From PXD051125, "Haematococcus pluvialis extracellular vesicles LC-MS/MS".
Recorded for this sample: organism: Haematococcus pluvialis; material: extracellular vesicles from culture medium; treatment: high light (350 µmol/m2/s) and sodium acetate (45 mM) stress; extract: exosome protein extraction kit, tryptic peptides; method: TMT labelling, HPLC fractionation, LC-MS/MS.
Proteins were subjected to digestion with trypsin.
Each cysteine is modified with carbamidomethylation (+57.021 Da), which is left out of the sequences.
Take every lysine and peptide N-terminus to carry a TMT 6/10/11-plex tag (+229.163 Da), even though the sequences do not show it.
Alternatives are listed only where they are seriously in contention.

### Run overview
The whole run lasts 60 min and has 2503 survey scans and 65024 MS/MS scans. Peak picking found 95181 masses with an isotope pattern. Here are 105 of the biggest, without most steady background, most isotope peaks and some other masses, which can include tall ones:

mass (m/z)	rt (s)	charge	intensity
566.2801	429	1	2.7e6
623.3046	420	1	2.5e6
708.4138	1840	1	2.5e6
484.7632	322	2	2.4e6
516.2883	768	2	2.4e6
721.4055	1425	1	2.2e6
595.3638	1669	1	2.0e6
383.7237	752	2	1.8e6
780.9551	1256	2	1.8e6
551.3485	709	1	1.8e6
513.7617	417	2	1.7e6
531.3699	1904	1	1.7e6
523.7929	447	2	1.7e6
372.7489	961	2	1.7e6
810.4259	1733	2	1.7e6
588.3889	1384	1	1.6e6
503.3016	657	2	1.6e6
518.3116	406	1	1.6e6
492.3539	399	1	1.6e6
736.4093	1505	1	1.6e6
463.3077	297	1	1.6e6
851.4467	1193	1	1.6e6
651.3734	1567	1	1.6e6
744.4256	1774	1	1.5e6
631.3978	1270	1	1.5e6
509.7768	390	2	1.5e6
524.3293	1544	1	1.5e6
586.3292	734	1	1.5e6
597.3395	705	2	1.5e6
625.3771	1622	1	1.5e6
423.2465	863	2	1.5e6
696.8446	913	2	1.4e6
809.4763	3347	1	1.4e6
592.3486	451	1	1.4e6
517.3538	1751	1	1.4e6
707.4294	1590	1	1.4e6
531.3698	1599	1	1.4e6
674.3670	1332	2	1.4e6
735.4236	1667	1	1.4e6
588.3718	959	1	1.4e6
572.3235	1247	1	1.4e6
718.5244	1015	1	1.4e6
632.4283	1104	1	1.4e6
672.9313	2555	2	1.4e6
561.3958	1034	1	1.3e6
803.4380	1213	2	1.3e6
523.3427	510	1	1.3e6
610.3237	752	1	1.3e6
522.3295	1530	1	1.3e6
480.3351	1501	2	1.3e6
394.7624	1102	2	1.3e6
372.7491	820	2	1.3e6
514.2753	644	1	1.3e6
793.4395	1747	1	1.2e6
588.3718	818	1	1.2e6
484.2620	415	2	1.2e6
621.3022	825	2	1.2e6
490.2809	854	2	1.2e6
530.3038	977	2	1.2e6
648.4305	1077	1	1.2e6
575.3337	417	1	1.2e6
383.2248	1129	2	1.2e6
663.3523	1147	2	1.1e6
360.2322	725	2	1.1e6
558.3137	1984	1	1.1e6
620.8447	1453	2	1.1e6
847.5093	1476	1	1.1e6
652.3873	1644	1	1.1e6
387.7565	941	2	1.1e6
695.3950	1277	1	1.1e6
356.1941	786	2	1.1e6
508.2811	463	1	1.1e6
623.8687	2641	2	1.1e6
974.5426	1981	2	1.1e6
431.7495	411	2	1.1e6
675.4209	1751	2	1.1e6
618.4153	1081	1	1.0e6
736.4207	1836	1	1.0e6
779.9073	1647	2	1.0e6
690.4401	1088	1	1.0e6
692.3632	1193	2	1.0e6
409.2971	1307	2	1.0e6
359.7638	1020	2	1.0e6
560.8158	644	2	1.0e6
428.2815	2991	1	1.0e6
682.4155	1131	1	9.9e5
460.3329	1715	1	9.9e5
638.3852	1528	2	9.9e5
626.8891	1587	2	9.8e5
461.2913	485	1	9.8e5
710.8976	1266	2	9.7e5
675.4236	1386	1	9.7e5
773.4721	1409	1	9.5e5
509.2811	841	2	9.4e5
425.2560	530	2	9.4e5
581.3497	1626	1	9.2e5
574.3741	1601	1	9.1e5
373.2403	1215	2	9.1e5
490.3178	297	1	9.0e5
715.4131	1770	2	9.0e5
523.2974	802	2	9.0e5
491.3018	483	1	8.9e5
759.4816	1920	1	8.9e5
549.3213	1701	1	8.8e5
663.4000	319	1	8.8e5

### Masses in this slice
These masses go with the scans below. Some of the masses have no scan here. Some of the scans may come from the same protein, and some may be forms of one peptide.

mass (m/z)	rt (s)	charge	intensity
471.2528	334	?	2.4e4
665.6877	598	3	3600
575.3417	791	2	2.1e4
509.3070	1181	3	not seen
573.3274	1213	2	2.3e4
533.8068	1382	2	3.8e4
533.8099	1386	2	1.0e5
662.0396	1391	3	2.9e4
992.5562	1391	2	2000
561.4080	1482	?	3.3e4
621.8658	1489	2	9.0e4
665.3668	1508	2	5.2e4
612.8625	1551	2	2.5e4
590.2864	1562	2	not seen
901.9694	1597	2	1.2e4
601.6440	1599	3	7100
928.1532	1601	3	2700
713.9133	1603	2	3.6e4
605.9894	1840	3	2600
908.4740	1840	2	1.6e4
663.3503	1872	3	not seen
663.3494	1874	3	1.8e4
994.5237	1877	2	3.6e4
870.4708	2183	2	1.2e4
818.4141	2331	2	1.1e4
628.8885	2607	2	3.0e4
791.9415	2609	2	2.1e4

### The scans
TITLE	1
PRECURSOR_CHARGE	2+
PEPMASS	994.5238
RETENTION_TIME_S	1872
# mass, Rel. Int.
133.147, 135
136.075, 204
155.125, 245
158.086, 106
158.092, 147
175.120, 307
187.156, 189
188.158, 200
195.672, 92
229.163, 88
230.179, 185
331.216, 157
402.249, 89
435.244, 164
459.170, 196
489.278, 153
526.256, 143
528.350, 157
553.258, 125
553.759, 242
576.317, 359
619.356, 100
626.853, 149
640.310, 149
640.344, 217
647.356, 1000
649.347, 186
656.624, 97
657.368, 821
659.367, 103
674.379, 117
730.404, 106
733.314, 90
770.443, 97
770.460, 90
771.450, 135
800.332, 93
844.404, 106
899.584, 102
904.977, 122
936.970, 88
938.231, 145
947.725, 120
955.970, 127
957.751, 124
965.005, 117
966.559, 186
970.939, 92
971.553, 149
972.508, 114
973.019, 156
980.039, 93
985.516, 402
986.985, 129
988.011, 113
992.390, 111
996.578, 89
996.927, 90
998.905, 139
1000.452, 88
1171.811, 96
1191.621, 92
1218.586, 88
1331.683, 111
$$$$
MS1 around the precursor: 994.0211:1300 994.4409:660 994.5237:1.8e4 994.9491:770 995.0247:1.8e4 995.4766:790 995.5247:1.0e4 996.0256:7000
Matched peaks: 175.120 is y1, 657.368 is y6, 770.460 is y7, 331.216 is b1, 402.249 is b2, 489.278 is b3, 576.317 is b4, 647.356 is b5, 1218.586 is b10, 1331.683 is b11, 158.092 is y1-NH3, 640.344 is y6-NH3, 619.356 is a5, 985.516 is parent-H2O++
Top hit: TASSAPCNSLLPVASQR, probability 0.99

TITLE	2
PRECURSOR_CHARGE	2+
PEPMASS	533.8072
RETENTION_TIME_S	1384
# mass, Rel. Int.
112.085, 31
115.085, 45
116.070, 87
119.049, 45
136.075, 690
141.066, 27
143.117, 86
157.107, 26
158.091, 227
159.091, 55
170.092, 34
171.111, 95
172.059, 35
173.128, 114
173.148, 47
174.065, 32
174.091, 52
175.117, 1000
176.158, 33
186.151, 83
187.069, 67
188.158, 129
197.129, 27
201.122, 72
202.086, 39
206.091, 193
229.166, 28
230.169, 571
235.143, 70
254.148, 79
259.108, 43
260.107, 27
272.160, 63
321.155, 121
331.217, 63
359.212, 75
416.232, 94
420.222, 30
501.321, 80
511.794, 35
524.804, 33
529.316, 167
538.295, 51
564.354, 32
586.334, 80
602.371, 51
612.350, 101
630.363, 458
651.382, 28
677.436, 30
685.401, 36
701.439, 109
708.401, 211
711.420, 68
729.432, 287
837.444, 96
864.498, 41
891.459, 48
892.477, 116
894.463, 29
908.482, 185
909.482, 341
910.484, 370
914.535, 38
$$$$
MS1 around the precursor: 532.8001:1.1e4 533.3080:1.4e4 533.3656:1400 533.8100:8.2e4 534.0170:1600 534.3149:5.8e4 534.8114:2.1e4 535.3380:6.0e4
Matched peaks: 175.117 is y1, 538.295 is y4, 651.382 is y5, 708.401 is y6, 359.212 is b1, 416.232 is b2, 529.316 is b3, 630.363 is b4, 729.432 is b5, 157.107 is y1-H2O, 158.091 is y1-NH3, 321.155 is y2-NH3, 420.222 is y3-NH3, 612.350 is b4-H2O, 711.420 is b5-H2O, 331.217 is a1, 501.321 is a3, 602.371 is a4, 701.439 is a5, 524.804 is parent-H2O++, 143.117 is int(GL-CO), 171.111 is int(GL), 173.128 is int(TV-CO), 201.122 is int(TV), 254.148 is int(GLT-H2O), 272.160 is int(GLT), 136.075 is imm Y, 230.169 is whole tag
Top hit: EGLTVYR, probability 0.98

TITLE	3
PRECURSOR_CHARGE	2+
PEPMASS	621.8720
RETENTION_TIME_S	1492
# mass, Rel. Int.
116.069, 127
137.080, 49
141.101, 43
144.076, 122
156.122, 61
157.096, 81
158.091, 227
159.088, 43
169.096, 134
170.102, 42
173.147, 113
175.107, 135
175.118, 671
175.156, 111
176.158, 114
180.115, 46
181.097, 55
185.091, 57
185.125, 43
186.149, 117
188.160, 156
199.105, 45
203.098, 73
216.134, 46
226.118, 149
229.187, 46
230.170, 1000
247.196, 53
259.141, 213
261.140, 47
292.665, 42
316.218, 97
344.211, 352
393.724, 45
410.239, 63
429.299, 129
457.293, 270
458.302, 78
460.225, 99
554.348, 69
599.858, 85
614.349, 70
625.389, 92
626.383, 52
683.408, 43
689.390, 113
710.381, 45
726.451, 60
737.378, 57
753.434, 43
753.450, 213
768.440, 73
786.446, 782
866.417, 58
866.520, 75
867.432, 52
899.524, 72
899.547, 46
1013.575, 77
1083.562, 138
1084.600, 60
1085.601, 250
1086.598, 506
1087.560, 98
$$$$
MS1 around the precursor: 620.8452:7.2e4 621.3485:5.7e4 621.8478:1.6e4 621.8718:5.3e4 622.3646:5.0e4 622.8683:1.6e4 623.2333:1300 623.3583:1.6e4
Matched peaks: 175.118 is y1, 689.390 is y7, 786.446 is y8, 393.724 is y8++, 899.524 is y9, 344.211 is b1, 457.293 is b2, 554.348 is b3, 625.389 is b4, 753.450 is b6, 866.520 is b7, 158.091 is y1-NH3, 259.141 is y2-NH3, 768.440 is y8-H2O, 316.218 is a1, 429.299 is a2, 141.101 is int(PA-CO), 169.096 is int(PA), 185.125 is int(AI), 226.118 is int(PAG), 410.239 is int(PAGAI), 230.170 is whole tag
Top hit: NLPAGAITTR, probability 0.99

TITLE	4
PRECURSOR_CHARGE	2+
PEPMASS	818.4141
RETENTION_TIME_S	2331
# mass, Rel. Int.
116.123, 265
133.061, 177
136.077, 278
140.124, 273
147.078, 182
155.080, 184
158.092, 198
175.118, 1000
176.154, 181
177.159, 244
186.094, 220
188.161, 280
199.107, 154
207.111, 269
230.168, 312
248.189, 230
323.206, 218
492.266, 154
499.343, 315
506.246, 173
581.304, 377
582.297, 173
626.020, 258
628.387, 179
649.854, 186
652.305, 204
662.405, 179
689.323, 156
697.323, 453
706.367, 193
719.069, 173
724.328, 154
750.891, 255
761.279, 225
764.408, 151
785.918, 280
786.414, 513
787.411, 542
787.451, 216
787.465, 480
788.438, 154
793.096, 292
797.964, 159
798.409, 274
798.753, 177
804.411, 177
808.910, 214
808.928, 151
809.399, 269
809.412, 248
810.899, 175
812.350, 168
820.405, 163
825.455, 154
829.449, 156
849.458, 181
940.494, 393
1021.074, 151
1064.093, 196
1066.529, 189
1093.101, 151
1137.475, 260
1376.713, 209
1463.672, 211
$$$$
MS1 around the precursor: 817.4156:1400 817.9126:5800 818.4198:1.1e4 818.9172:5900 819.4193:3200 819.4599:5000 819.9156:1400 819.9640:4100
Matched peaks: 175.118 is y1, 581.304 is y5, 1137.475 is y9, 499.343 is b3, 662.405 is b4, 825.455 is b5, 940.494 is b6, 158.092 is y1-NH3, 809.412 is parent-H2O++, 136.077 is imm Y, 230.168 is whole tag
Top hit: LGVYYDDTSFAR, probability 0.75

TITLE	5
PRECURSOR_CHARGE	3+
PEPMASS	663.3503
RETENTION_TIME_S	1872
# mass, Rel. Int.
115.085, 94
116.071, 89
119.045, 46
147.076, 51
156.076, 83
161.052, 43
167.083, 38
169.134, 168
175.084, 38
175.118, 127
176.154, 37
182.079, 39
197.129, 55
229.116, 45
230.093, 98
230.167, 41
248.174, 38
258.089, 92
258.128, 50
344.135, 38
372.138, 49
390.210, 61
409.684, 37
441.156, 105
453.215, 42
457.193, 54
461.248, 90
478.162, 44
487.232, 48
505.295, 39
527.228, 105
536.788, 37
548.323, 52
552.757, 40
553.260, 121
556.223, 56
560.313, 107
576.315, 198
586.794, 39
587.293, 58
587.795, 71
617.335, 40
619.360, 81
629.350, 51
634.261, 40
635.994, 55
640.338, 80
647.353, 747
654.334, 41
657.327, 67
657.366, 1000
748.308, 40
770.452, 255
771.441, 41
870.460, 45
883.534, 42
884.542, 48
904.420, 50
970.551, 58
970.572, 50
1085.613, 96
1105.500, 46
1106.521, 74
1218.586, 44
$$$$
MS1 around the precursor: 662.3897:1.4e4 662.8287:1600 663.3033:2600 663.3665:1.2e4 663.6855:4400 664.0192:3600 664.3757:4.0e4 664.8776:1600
Same neutral mass as scan 1, at another charge and at about the same time. Recurring here: scan 1's b4, b5, b10, y1, y6 and y7.
Matched peaks: 175.118 is y1, 390.210 is y3, 461.248 is y4, 560.313 is y5, 657.366 is y6, 770.452 is y7, 883.534 is y8, 970.572 is y9, 576.315 is b4, 647.353 is b5, 1105.500 is b9, 1218.586 is b10, 640.338 is y6-NH3, 629.350 is b5-H2O, 548.323 is a4, 619.360 is a5, 169.134 is int(PV-CO), 197.129 is int(PV), 230.093 is int(PC-CO), 258.089 is int(PC), 230.167 is whole tag
Top hit: TASSAPCNSLLPVASQR, probability 0.99

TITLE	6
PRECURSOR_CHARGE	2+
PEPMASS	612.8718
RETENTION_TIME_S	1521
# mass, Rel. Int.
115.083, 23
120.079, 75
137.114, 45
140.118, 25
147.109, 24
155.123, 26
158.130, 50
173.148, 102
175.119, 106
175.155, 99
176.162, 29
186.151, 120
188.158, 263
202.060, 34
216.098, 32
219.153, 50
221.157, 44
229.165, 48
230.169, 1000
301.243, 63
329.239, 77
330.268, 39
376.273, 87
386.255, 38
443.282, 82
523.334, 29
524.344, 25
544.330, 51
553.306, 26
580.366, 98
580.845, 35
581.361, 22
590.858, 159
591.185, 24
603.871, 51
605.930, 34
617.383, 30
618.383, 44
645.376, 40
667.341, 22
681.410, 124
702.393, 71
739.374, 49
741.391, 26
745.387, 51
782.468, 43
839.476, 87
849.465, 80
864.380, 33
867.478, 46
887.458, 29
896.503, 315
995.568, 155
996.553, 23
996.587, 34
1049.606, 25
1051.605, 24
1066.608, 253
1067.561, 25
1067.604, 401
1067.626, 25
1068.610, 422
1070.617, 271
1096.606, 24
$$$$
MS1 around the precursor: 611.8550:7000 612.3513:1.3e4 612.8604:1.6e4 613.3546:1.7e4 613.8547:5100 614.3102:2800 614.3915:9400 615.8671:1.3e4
Matched peaks: 376.273 is y1, 523.334 is y2, 580.366 is y3, 681.410 is y4, 782.468 is y5, 839.476 is y6, 896.503 is y7, 329.239 is b1, 386.255 is b2, 443.282 is b3, 544.330 is b4, 645.376 is b5, 702.393 is b6, 849.465 is b7, 301.243 is a1, 617.383 is a5, 603.871 is parent-H2O++, 216.098 is int(GGT), 120.079 is imm F, 230.169 is whole tag
Top hit: VGGTTGFK, probability 0.99

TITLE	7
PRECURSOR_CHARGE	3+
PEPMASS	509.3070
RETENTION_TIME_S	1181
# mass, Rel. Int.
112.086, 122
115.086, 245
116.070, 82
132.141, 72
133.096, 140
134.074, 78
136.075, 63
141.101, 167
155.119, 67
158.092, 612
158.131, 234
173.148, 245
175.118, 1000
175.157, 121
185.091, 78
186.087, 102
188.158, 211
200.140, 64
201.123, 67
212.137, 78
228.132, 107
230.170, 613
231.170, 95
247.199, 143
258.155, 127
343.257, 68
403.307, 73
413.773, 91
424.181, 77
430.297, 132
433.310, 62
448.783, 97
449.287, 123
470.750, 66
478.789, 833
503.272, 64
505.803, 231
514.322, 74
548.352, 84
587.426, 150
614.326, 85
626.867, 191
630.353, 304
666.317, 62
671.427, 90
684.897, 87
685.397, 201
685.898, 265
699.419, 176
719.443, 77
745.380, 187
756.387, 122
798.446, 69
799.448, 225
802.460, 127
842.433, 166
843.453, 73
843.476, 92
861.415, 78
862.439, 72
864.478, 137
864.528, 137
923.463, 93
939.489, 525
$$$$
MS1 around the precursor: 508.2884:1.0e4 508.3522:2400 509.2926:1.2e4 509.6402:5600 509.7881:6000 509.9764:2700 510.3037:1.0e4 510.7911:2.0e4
Matched peaks: 175.118 is y1, 630.353 is y5, 745.380 is y6, 842.433 is y7, 939.489 is y8, 587.426 is b1, 448.783 is b4++, 505.803 is b5++, 626.867 is b7++, 158.092 is y1-NH3, 424.181 is int(PPDN), 112.086 is imm R-NH3, 230.170 is whole tag
Top hit: KPPDNIEVR, probability 0.99

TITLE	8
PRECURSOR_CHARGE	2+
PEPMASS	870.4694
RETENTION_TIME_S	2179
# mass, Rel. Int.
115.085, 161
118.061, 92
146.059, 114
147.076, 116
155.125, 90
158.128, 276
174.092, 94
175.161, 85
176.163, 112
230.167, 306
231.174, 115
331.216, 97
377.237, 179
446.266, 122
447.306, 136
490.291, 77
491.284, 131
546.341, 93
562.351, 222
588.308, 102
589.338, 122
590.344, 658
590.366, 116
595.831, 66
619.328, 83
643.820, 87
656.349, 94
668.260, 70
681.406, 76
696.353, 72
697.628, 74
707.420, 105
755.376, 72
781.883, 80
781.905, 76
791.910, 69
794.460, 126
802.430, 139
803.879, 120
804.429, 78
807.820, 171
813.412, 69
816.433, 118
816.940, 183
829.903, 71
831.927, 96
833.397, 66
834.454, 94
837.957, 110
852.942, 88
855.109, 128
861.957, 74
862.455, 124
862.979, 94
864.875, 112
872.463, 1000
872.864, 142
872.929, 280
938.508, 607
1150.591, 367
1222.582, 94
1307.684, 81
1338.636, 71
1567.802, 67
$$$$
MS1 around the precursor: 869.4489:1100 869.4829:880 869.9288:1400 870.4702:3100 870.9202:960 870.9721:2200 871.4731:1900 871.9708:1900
Matched peaks: 447.306 is y2, 681.406 is y4, 938.508 is y7, 1150.591 is y9, 377.237 is b1, 491.284 is b2, 590.344 is b3, 802.430 is b5, 1222.582 is b9, 562.351 is a3, 861.957 is parent-NH3++, 230.167 is whole tag, 862.455 is parent-NH3++ 13C
Top hit: FNVPDAEGYAAK, probability 0.99

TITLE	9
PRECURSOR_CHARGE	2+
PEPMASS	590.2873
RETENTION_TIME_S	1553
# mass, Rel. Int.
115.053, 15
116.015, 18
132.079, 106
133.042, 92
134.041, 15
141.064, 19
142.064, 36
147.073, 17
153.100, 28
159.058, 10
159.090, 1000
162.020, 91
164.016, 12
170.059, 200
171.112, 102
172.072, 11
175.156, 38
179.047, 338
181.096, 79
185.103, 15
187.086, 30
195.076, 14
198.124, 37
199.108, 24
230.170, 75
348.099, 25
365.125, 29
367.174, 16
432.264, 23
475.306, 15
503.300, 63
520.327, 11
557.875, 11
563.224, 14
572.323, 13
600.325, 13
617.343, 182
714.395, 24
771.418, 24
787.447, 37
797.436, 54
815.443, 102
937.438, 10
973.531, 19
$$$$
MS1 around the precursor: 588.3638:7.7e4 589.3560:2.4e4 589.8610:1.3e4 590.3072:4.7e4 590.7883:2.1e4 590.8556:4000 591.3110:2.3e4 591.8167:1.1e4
Matched peaks: 179.047 is y1, 365.125 is y2, 563.224 is y4, 432.264 is b2, 503.300 is b3, 617.343 is b4, 714.395 is b5, 815.443 is b6, 797.436 is b6-H2O, 475.306 is a3, 787.447 is a6, 171.112 is int(PT-CO), 181.096 is int(PT-H2O), 199.108 is int(PT), 133.042 is imm C(cam), 159.090 is imm W, 230.170 is whole tag
Top hit: TTANPTWC, probability 0.99

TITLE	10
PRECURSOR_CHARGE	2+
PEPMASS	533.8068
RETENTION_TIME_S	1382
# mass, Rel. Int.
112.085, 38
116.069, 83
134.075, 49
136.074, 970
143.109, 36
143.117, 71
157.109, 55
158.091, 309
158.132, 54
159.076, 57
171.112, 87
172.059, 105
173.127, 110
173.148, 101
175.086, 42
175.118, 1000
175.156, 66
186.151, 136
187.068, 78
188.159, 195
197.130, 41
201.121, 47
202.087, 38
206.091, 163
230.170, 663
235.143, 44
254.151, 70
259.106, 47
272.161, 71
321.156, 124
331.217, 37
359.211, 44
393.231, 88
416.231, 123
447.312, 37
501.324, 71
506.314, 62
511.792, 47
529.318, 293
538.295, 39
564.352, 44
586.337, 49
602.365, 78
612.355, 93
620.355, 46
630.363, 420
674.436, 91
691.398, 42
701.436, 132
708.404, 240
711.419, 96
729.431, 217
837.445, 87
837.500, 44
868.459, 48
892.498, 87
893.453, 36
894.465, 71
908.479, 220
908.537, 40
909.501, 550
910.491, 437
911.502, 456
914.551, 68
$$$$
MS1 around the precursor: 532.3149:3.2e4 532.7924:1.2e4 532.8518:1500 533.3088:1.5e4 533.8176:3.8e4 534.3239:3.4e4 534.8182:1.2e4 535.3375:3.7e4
The same precursor as scan 2 and at about the same time. The peaks in common include that scan's b1, b2, b3, b4, b5, y1, y4 and y6.
Matched peaks: 175.118 is y1, 538.295 is y4, 708.404 is y6, 359.211 is b1, 416.231 is b2, 529.318 is b3, 630.363 is b4, 729.431 is b5, 892.498 is b6, 157.109 is y1-H2O, 158.091 is y1-NH3, 321.156 is y2-NH3, 612.355 is b4-H2O, 711.419 is b5-H2O, 331.217 is a1, 501.324 is a3, 602.365 is a4, 701.436 is a5, 143.117 is int(GL-CO), 171.112 is int(GL), 173.127 is int(TV-CO), 201.121 is int(TV), 254.151 is int(GLT-H2O), 272.161 is int(GLT), 136.074 is imm Y, 230.170 is whole tag
Top hit: EGLTVYR, probability 0.95

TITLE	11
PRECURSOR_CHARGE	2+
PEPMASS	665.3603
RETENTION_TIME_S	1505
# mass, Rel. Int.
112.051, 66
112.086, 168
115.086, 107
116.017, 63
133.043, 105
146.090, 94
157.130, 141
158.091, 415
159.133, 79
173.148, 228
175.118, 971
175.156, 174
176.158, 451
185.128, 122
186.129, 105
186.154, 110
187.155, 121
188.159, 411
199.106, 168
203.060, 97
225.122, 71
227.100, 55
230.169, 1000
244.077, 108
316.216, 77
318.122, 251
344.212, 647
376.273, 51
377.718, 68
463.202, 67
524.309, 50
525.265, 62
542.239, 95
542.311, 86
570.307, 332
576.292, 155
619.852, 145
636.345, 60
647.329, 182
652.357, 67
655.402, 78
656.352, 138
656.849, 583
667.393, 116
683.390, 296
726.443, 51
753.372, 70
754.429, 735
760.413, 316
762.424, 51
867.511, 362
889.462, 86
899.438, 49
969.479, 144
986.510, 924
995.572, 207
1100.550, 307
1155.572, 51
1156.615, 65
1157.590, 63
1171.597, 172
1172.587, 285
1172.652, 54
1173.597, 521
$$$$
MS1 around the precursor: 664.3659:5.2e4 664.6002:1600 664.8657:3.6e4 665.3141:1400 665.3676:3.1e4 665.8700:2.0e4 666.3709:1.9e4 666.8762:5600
Matched peaks: 175.118 is y1, 463.202 is y3, 576.292 is y4, 647.329 is y5, 760.413 is y6, 889.462 is y7, 986.510 is y8, 344.212 is b1, 570.307 is b3, 683.390 is b4, 754.429 is b5, 867.511 is b6, 995.572 is b7, 158.091 is y1-NH3, 318.122 is y2-NH3, 969.479 is y8-NH3, 316.216 is a1, 542.311 is a3, 656.352 is parent-H2O++, 656.849 is parent-NH3++, 185.128 is int(LA), 524.309 is int(PELAL), 112.086 is imm R-NH3, 133.043 is imm C(cam), 230.169 is whole tag
Top hit: NPELALQCR, probability 0.99

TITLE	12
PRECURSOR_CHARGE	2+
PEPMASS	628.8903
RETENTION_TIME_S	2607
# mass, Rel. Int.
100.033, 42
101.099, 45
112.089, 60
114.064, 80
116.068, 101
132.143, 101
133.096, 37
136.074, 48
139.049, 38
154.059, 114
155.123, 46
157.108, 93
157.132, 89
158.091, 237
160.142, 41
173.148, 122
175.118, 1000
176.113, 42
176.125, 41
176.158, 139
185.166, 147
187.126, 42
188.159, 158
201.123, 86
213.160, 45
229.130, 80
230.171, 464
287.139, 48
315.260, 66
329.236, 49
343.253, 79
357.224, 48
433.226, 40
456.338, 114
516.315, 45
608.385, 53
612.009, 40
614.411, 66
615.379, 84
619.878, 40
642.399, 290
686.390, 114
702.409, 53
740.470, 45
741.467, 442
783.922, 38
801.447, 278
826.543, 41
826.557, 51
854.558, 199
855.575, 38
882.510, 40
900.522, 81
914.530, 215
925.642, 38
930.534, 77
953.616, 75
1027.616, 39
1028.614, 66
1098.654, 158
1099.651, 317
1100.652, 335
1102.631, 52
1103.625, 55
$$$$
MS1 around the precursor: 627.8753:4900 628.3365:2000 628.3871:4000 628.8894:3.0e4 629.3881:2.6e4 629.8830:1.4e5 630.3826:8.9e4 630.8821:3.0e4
Matched peaks: 175.118 is y1, 516.315 is y4, 615.379 is y5, 801.447 is y7, 914.530 is y8, 343.253 is b1, 456.338 is b2, 642.399 is b4, 741.467 is b5, 854.558 is b6, 953.616 is b7, 157.108 is y1-H2O, 158.091 is y1-NH3, 287.139 is y2-NH3, 315.260 is a1, 826.557 is a6, 619.878 is parent-H2O++, 185.166 is int(VL-CO), 213.160 is int(VL), 230.171 is whole tag
Top hit: LIGEVLVER, probability 0.90

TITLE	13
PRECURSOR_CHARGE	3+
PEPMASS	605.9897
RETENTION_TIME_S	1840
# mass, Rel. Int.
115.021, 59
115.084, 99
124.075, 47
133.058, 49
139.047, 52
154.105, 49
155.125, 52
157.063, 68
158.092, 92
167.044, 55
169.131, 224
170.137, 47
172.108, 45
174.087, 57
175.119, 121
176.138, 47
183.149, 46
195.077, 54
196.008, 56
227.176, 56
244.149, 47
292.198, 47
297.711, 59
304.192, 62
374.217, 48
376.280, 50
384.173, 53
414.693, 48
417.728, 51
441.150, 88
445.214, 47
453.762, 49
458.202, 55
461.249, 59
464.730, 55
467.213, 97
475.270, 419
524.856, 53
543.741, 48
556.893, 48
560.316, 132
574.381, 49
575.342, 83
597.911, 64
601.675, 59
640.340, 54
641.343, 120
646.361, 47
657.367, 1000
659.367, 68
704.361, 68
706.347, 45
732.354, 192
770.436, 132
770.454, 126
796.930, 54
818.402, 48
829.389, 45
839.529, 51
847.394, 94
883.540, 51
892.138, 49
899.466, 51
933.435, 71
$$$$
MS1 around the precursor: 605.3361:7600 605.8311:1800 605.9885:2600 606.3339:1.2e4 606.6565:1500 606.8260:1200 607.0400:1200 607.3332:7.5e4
Against scan 5, this peptide measures about 172.08 Da lighter. Recurring here: scan 5's y1, y4, y5, y6, y7 and y8. Shifted by that mass: that scan's b5 to 475.270 (b3 here), b9 to 933.435 (b7 here).
Matched peaks: 175.119 is y1, 461.249 is y4, 560.316 is y5, 657.367 is y6, 770.454 is y7, 883.540 is y8, 475.270 is b3, 732.354 is b5, 933.435 is b7, 158.092 is y1-NH3, 640.340 is y6-NH3, 704.361 is a5, 227.176 is int(LL)
Top hit: SSAPCNSLLPVASQR, probability 0.99

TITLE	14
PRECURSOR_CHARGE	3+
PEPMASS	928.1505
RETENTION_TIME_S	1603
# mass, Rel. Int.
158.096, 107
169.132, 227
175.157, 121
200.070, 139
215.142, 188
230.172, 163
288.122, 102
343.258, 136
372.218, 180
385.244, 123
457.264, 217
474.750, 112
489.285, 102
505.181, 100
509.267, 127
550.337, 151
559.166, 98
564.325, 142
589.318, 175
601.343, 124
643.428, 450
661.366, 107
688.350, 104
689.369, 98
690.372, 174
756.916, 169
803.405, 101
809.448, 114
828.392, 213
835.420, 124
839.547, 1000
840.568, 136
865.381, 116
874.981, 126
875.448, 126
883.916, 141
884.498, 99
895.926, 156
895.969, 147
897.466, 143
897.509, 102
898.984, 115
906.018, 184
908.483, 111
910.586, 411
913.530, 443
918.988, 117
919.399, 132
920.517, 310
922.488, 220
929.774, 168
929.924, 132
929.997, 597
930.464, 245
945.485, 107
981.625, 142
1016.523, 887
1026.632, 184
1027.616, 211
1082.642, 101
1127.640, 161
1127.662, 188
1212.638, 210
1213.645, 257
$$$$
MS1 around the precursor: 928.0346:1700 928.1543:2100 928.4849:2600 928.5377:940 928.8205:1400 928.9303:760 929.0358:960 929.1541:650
Matched peaks: 550.337 is y3, 809.448 is y6, 828.392 is y15++, 913.530 is b7, 1026.632 is b8, 1127.662 is b9, 922.488 is parent-NH3+++
Top hit: QASQVAVLTPSNSSEASSSTASSK, probability 0.60

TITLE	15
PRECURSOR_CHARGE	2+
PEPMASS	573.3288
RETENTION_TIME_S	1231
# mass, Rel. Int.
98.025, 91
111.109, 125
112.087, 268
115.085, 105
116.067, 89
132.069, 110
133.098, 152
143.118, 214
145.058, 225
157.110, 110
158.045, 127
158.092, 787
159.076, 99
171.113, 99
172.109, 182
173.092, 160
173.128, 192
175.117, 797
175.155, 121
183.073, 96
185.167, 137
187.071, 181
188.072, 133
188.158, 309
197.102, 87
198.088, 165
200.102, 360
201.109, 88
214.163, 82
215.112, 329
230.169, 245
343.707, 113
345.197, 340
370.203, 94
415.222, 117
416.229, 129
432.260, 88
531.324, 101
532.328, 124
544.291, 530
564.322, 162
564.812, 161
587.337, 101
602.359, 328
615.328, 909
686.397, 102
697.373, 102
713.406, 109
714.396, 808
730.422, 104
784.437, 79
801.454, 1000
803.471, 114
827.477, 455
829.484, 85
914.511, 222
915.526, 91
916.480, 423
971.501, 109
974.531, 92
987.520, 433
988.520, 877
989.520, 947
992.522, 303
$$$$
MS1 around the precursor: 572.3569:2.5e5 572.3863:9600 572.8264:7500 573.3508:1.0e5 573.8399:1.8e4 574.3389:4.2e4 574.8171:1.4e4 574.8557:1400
Matched peaks: 175.117 is y1, 432.260 is y4, 531.324 is y5, 602.359 is y6, 730.422 is y7, 801.454 is y8, 345.197 is b1, 416.229 is b2, 544.291 is b3, 615.328 is b4, 714.396 is b5, 827.477 is b6, 914.511 is b7, 158.092 is y1-NH3, 215.112 is y2-NH3, 415.222 is y4-NH3, 784.437 is y8-NH3, 697.373 is b5-NH3, 587.337 is a4, 686.397 is a5, 564.322 is parent-H2O++, 564.812 is parent-NH3++, 143.118 is int(AV-CO), 171.113 is int(AV), 172.109 is int(AQ-CO), 200.102 is int(AQ), 112.087 is imm R-NH3, 230.169 is whole tag
Top hit: DAQAVLSGR, probability 0.99

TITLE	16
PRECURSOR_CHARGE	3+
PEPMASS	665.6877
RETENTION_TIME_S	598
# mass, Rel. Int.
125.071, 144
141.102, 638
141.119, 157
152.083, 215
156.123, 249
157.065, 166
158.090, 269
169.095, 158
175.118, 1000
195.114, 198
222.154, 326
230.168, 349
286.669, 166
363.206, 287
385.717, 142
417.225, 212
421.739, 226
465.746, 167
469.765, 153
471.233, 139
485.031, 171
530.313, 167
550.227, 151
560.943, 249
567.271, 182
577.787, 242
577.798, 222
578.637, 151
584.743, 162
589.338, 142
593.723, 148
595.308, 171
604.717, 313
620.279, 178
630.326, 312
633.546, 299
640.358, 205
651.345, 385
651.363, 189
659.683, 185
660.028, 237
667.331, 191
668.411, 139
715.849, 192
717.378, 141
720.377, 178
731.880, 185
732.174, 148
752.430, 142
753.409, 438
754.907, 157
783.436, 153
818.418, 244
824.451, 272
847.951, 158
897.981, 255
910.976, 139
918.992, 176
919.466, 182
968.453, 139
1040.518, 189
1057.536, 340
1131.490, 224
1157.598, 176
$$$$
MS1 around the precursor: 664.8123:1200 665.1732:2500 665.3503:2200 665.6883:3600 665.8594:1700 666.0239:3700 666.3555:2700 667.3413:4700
Matched peaks: nothing assigned
Top hit: unidentified

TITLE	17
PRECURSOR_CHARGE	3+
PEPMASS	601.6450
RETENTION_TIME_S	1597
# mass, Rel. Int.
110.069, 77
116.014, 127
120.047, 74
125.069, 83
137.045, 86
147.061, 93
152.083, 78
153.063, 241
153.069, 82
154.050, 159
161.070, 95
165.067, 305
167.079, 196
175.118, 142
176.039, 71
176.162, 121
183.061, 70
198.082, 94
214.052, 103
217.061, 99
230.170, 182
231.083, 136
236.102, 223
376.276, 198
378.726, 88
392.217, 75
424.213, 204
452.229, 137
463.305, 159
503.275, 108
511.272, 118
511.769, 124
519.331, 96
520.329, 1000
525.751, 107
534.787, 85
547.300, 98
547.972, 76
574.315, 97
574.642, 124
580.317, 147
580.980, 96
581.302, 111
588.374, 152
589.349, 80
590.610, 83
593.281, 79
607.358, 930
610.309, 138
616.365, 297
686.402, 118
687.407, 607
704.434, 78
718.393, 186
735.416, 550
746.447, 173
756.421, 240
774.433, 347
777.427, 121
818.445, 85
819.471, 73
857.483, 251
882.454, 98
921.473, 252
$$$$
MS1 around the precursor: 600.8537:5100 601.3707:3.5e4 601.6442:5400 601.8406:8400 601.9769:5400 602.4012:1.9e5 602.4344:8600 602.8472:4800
Matched peaks: 376.276 is y1, 463.305 is y2, 520.329 is y3, 607.358 is y4, 735.416 is y5, 882.454 is y6, 503.275 is b2, 616.365 is b3, 687.407 is b4, 774.433 is b5, 921.473 is b6, 589.349 is y4-H2O, 718.393 is y5-NH3, 756.421 is b5-H2O, 588.374 is a3, 230.170 is whole tag
Top hit: LCIASM[Oxidation]M[Oxidation]QSGSK, probability 0.99

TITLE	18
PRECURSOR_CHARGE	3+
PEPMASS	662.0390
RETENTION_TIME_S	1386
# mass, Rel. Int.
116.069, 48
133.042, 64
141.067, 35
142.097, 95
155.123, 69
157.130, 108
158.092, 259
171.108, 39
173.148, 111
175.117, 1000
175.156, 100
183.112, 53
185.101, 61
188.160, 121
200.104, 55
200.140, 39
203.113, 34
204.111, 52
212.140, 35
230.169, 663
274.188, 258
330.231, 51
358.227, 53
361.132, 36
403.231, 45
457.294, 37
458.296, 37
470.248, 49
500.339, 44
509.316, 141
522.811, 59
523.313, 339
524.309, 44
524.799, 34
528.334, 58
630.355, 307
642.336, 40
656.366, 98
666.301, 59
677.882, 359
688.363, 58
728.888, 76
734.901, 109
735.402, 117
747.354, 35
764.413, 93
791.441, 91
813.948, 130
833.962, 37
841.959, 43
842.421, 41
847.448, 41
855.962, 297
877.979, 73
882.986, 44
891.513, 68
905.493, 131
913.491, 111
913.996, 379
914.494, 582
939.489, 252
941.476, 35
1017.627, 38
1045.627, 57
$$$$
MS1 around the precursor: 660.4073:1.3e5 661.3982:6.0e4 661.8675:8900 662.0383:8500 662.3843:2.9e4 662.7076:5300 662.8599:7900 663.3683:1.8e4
Relative to scan 7, the neutral mass is about 458.20 Da heavier. Shared peaks include scan 7's y1, y5, y7 and y8. Shifted by that mass, divided by the ion's charge: that scan's b1 to 1045.627 (b5 here), b4++ to 677.882 (b8++ here), b5++ to 734.901 (b9++ here), b7++ to 855.962 (b11++ here).
Matched peaks: 175.117 is y1, 274.188 is y2, 403.231 is y3, 630.355 is y5, 842.421 is y7, 939.489 is y8, 470.248 is y8++, 728.888 is y10++, 764.413 is y11++, 813.948 is y12++, 358.227 is b1, 457.294 is b2, 528.334 is b3, 688.363 is b4, 1045.627 is b5, 523.313 is b5++, 677.882 is b8++, 734.901 is b9++, 791.441 is b10++, 855.962 is b11++, 905.493 is b12++, 158.092 is y1-NH3, 847.448 is b11-NH3++, 330.231 is a1, 500.339 is a3, 1017.627 is a5, 656.366 is parent-NH3+++, 133.042 is imm C(cam), 230.169 is whole tag, 735.402 is b9++ 13C
Top hit: QVACKPPDNIEVR, probability 0.99

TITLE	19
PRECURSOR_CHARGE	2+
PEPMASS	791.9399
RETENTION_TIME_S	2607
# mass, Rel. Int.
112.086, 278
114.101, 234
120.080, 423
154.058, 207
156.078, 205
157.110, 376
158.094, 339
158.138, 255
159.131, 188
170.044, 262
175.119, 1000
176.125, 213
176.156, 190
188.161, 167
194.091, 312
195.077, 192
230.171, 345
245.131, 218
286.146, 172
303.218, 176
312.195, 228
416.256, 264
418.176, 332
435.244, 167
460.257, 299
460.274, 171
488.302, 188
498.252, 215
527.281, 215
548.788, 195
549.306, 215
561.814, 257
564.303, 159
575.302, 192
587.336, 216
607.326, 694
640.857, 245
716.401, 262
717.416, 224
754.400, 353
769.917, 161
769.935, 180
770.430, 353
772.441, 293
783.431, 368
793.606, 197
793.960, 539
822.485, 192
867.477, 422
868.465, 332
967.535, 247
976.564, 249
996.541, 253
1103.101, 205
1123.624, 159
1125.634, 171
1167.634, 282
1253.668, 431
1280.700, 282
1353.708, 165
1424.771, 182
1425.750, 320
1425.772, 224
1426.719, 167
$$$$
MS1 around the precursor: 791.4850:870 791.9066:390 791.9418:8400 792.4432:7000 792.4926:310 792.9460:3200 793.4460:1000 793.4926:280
Matched peaks: 175.119 is y1, 416.256 is y3, 716.401 is y6, 976.564 is y8, 1123.624 is y9, 460.257 is b2, 607.326 is b3, 754.400 is b4, 867.477 is b5, 1167.634 is b8, 1280.700 is b9, 158.094 is y1-NH3, 286.146 is y2-NH3, 303.218 is a1, 783.431 is parent-NH3++, 112.086 is imm R-NH3, 120.080 is imm F, 230.171 is whole tag
Top hit: TEFFIQTAIQR, probability 0.99

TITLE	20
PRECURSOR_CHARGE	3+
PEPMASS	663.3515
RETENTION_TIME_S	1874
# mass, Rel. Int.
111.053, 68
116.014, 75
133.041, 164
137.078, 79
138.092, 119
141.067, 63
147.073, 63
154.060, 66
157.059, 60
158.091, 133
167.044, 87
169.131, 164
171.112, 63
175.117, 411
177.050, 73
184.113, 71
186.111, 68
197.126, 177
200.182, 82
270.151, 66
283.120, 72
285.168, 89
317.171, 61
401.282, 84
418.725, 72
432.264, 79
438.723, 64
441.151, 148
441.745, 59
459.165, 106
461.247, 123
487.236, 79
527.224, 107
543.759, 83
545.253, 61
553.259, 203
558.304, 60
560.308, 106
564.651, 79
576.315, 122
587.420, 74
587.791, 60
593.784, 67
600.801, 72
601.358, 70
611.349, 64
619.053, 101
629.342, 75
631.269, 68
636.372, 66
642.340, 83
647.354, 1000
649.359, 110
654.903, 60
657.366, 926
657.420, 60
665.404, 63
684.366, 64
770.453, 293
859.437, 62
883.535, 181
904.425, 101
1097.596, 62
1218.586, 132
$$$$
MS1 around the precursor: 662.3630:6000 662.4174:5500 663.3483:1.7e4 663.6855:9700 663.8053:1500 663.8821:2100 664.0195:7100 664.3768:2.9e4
Same neutral mass as scan 1, at another charge and at about the same time. Recurring here: that scan's b4, b5, b10, y1, y6 and y7.
Matched peaks: 175.117 is y1, 461.247 is y4, 560.308 is y5, 657.366 is y6, 770.453 is y7, 883.535 is y8, 576.315 is b4, 647.354 is b5, 904.425 is b7, 1218.586 is b10, 158.091 is y1-NH3, 285.168 is y2-H2O, 558.304 is b4-H2O, 629.342 is b5-H2O, 169.131 is int(PV-CO), 171.112 is int(VA), 197.126 is int(PV), 459.165 is int(PCNS), 133.041 is imm C(cam)
Top hit: TASSAPCNSLLPVASQR, probability 0.99

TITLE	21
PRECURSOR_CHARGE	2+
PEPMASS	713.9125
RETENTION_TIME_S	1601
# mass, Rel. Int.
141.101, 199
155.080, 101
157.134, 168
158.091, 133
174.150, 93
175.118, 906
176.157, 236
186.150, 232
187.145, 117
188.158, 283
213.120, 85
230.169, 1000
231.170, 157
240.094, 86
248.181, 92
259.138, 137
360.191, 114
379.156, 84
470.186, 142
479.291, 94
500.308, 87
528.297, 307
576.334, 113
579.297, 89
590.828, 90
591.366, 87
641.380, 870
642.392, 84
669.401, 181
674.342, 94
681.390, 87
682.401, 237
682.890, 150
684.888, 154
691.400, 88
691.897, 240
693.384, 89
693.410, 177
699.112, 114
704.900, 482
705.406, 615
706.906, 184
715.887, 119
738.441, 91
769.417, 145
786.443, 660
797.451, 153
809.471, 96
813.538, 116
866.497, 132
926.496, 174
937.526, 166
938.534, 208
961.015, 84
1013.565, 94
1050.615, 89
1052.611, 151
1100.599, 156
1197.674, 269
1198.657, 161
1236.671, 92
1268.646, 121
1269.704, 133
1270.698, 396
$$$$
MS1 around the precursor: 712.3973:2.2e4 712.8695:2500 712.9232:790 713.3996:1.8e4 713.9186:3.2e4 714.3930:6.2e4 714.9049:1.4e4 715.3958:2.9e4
Relative to scan 3, this peptide measures about 184.08 Da heavier. Shared peaks include scan 3's y1 and y8. Moved by the same mass: scan 3's b1 to 528.297 (b3 here), b2 to 641.380 (b4 here), b3 to 738.441 (b5 here), b4 to 809.471 (b6 here), b6 to 937.526 (b8 here).
Matched peaks: 175.118 is y1, 786.443 is y8, 1013.565 is y10, 1100.599 is y11, 528.297 is b3, 641.380 is b4, 738.441 is b5, 809.471 is b6, 866.497 is b7, 937.526 is b8, 1050.615 is b9, 158.091 is y1-NH3, 259.138 is y2-NH3, 360.191 is y3-NH3, 769.417 is y8-NH3, 500.308 is a3, 704.900 is parent-H2O++, 705.406 is parent-NH3++, 230.169 is whole tag
Top hit: PSNLPAGAITTR, probability 0.99

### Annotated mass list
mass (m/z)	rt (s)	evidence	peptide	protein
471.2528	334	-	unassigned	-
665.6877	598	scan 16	unassigned	-
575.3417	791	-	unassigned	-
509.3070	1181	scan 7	KPPDNIEVR	Expansin-like CBD domain-containing protein (A0A699ZLS4)
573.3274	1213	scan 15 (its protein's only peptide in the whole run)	DAQAVLSGR	HEAT repeat-containing protein 5B (A0A699ZLN4) (rests on one peptide)
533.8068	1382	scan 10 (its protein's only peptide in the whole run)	EGLTVYR	Peptidase M1 membrane alanine aminopeptidase domain-containing protein (A0A699Z9E0) (rests on one peptide)
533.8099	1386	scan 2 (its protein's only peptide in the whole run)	EGLTVYR	Peptidase M1 membrane alanine aminopeptidase domain-containing protein (A0A699Z9E0) (rests on one peptide)
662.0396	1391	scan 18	QVACKPPDNIEVR	Expansin-like CBD domain-containing protein (A0A699ZLS4)
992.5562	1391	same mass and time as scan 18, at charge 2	QVACKPPDNIEVR	Expansin-like CBD domain-containing protein (A0A699ZLS4)
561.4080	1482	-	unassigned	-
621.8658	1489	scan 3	NLPAGAITTR	Expressed protein (A0A6A0A7Z1)
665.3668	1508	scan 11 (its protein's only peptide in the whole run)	NPELALQCR	RRM domain-containing protein (A0A699ZPF3) (rests on one peptide)
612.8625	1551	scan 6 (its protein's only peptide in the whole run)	VGGTTGFK	Transmembrane protein (A0A699YQP2) (rests on one peptide)
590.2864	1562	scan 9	TTANPTWC	Expressed protein (A0A6A0A7Z1)
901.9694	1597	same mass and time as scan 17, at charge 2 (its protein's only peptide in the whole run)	LCIASM[Oxidation]M[Oxidation]QSGSK	Acyl-coenzyme A oxidase (A0A6A0AEZ5) (rests on one peptide)
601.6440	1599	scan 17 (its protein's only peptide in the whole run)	LCIASM[Oxidation]M[Oxidation]QSGSK	Acyl-coenzyme A oxidase (A0A6A0AEZ5) (rests on one peptide)
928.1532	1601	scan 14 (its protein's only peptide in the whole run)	QASQVAVLTPSNSSEASSSTASSK (uncertain)	WD_REPEATS_REGION domain-containing protein (A0A699Z448), if the peptide is right (rests on one peptide)
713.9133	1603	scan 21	PSNLPAGAITTR	Expressed protein (A0A6A0A7Z1)
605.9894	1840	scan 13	SSAPCNSLLPVASQR	Expressed protein (A0A6A0A7Z1)
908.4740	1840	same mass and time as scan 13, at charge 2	SSAPCNSLLPVASQR	Expressed protein (A0A6A0A7Z1)
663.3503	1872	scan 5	TASSAPCNSLLPVASQR	Expressed protein (A0A6A0A7Z1)
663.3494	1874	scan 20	TASSAPCNSLLPVASQR	Expressed protein (A0A6A0A7Z1)
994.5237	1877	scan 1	TASSAPCNSLLPVASQR	Expressed protein (A0A6A0A7Z1)
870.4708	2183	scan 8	FNVPDAEGYAAK	Expressed protein (A0A6A0A7Z1)
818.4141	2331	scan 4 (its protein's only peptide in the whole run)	LGVYYDDTSFAR (uncertain)	AB hydrolase-1 domain-containing protein (A0A699ZK28), if the peptide is right (rests on one peptide)
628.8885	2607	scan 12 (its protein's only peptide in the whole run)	LIGEVLVER	Prefoldin subunit 2 (A0A6A0A5M3) (rests on one peptide)
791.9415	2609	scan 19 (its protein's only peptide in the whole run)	TEFFIQTAIQR	ABC transmembrane type-1 domain-containing protein (A0A6A0AMR6) (rests on one peptide)

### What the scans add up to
- Scans 1, 3, 5, 8, 9, 13, 20 and 21: 6 peptides of Expressed protein (HaLaN_27084, A0A6A0A7Z1, Haematococcus lacustris). These scans cover residues 127-138, 374-385, 506-513 and 787-803 of its 1027 residues.
- Scans 7 and 18: 2 peptides of Expansin-like CBD domain-containing protein (HaLaN_19441, A0A699ZLS4, Haematococcus lacustris). These scans cover residues 31-43 of its 148 residues.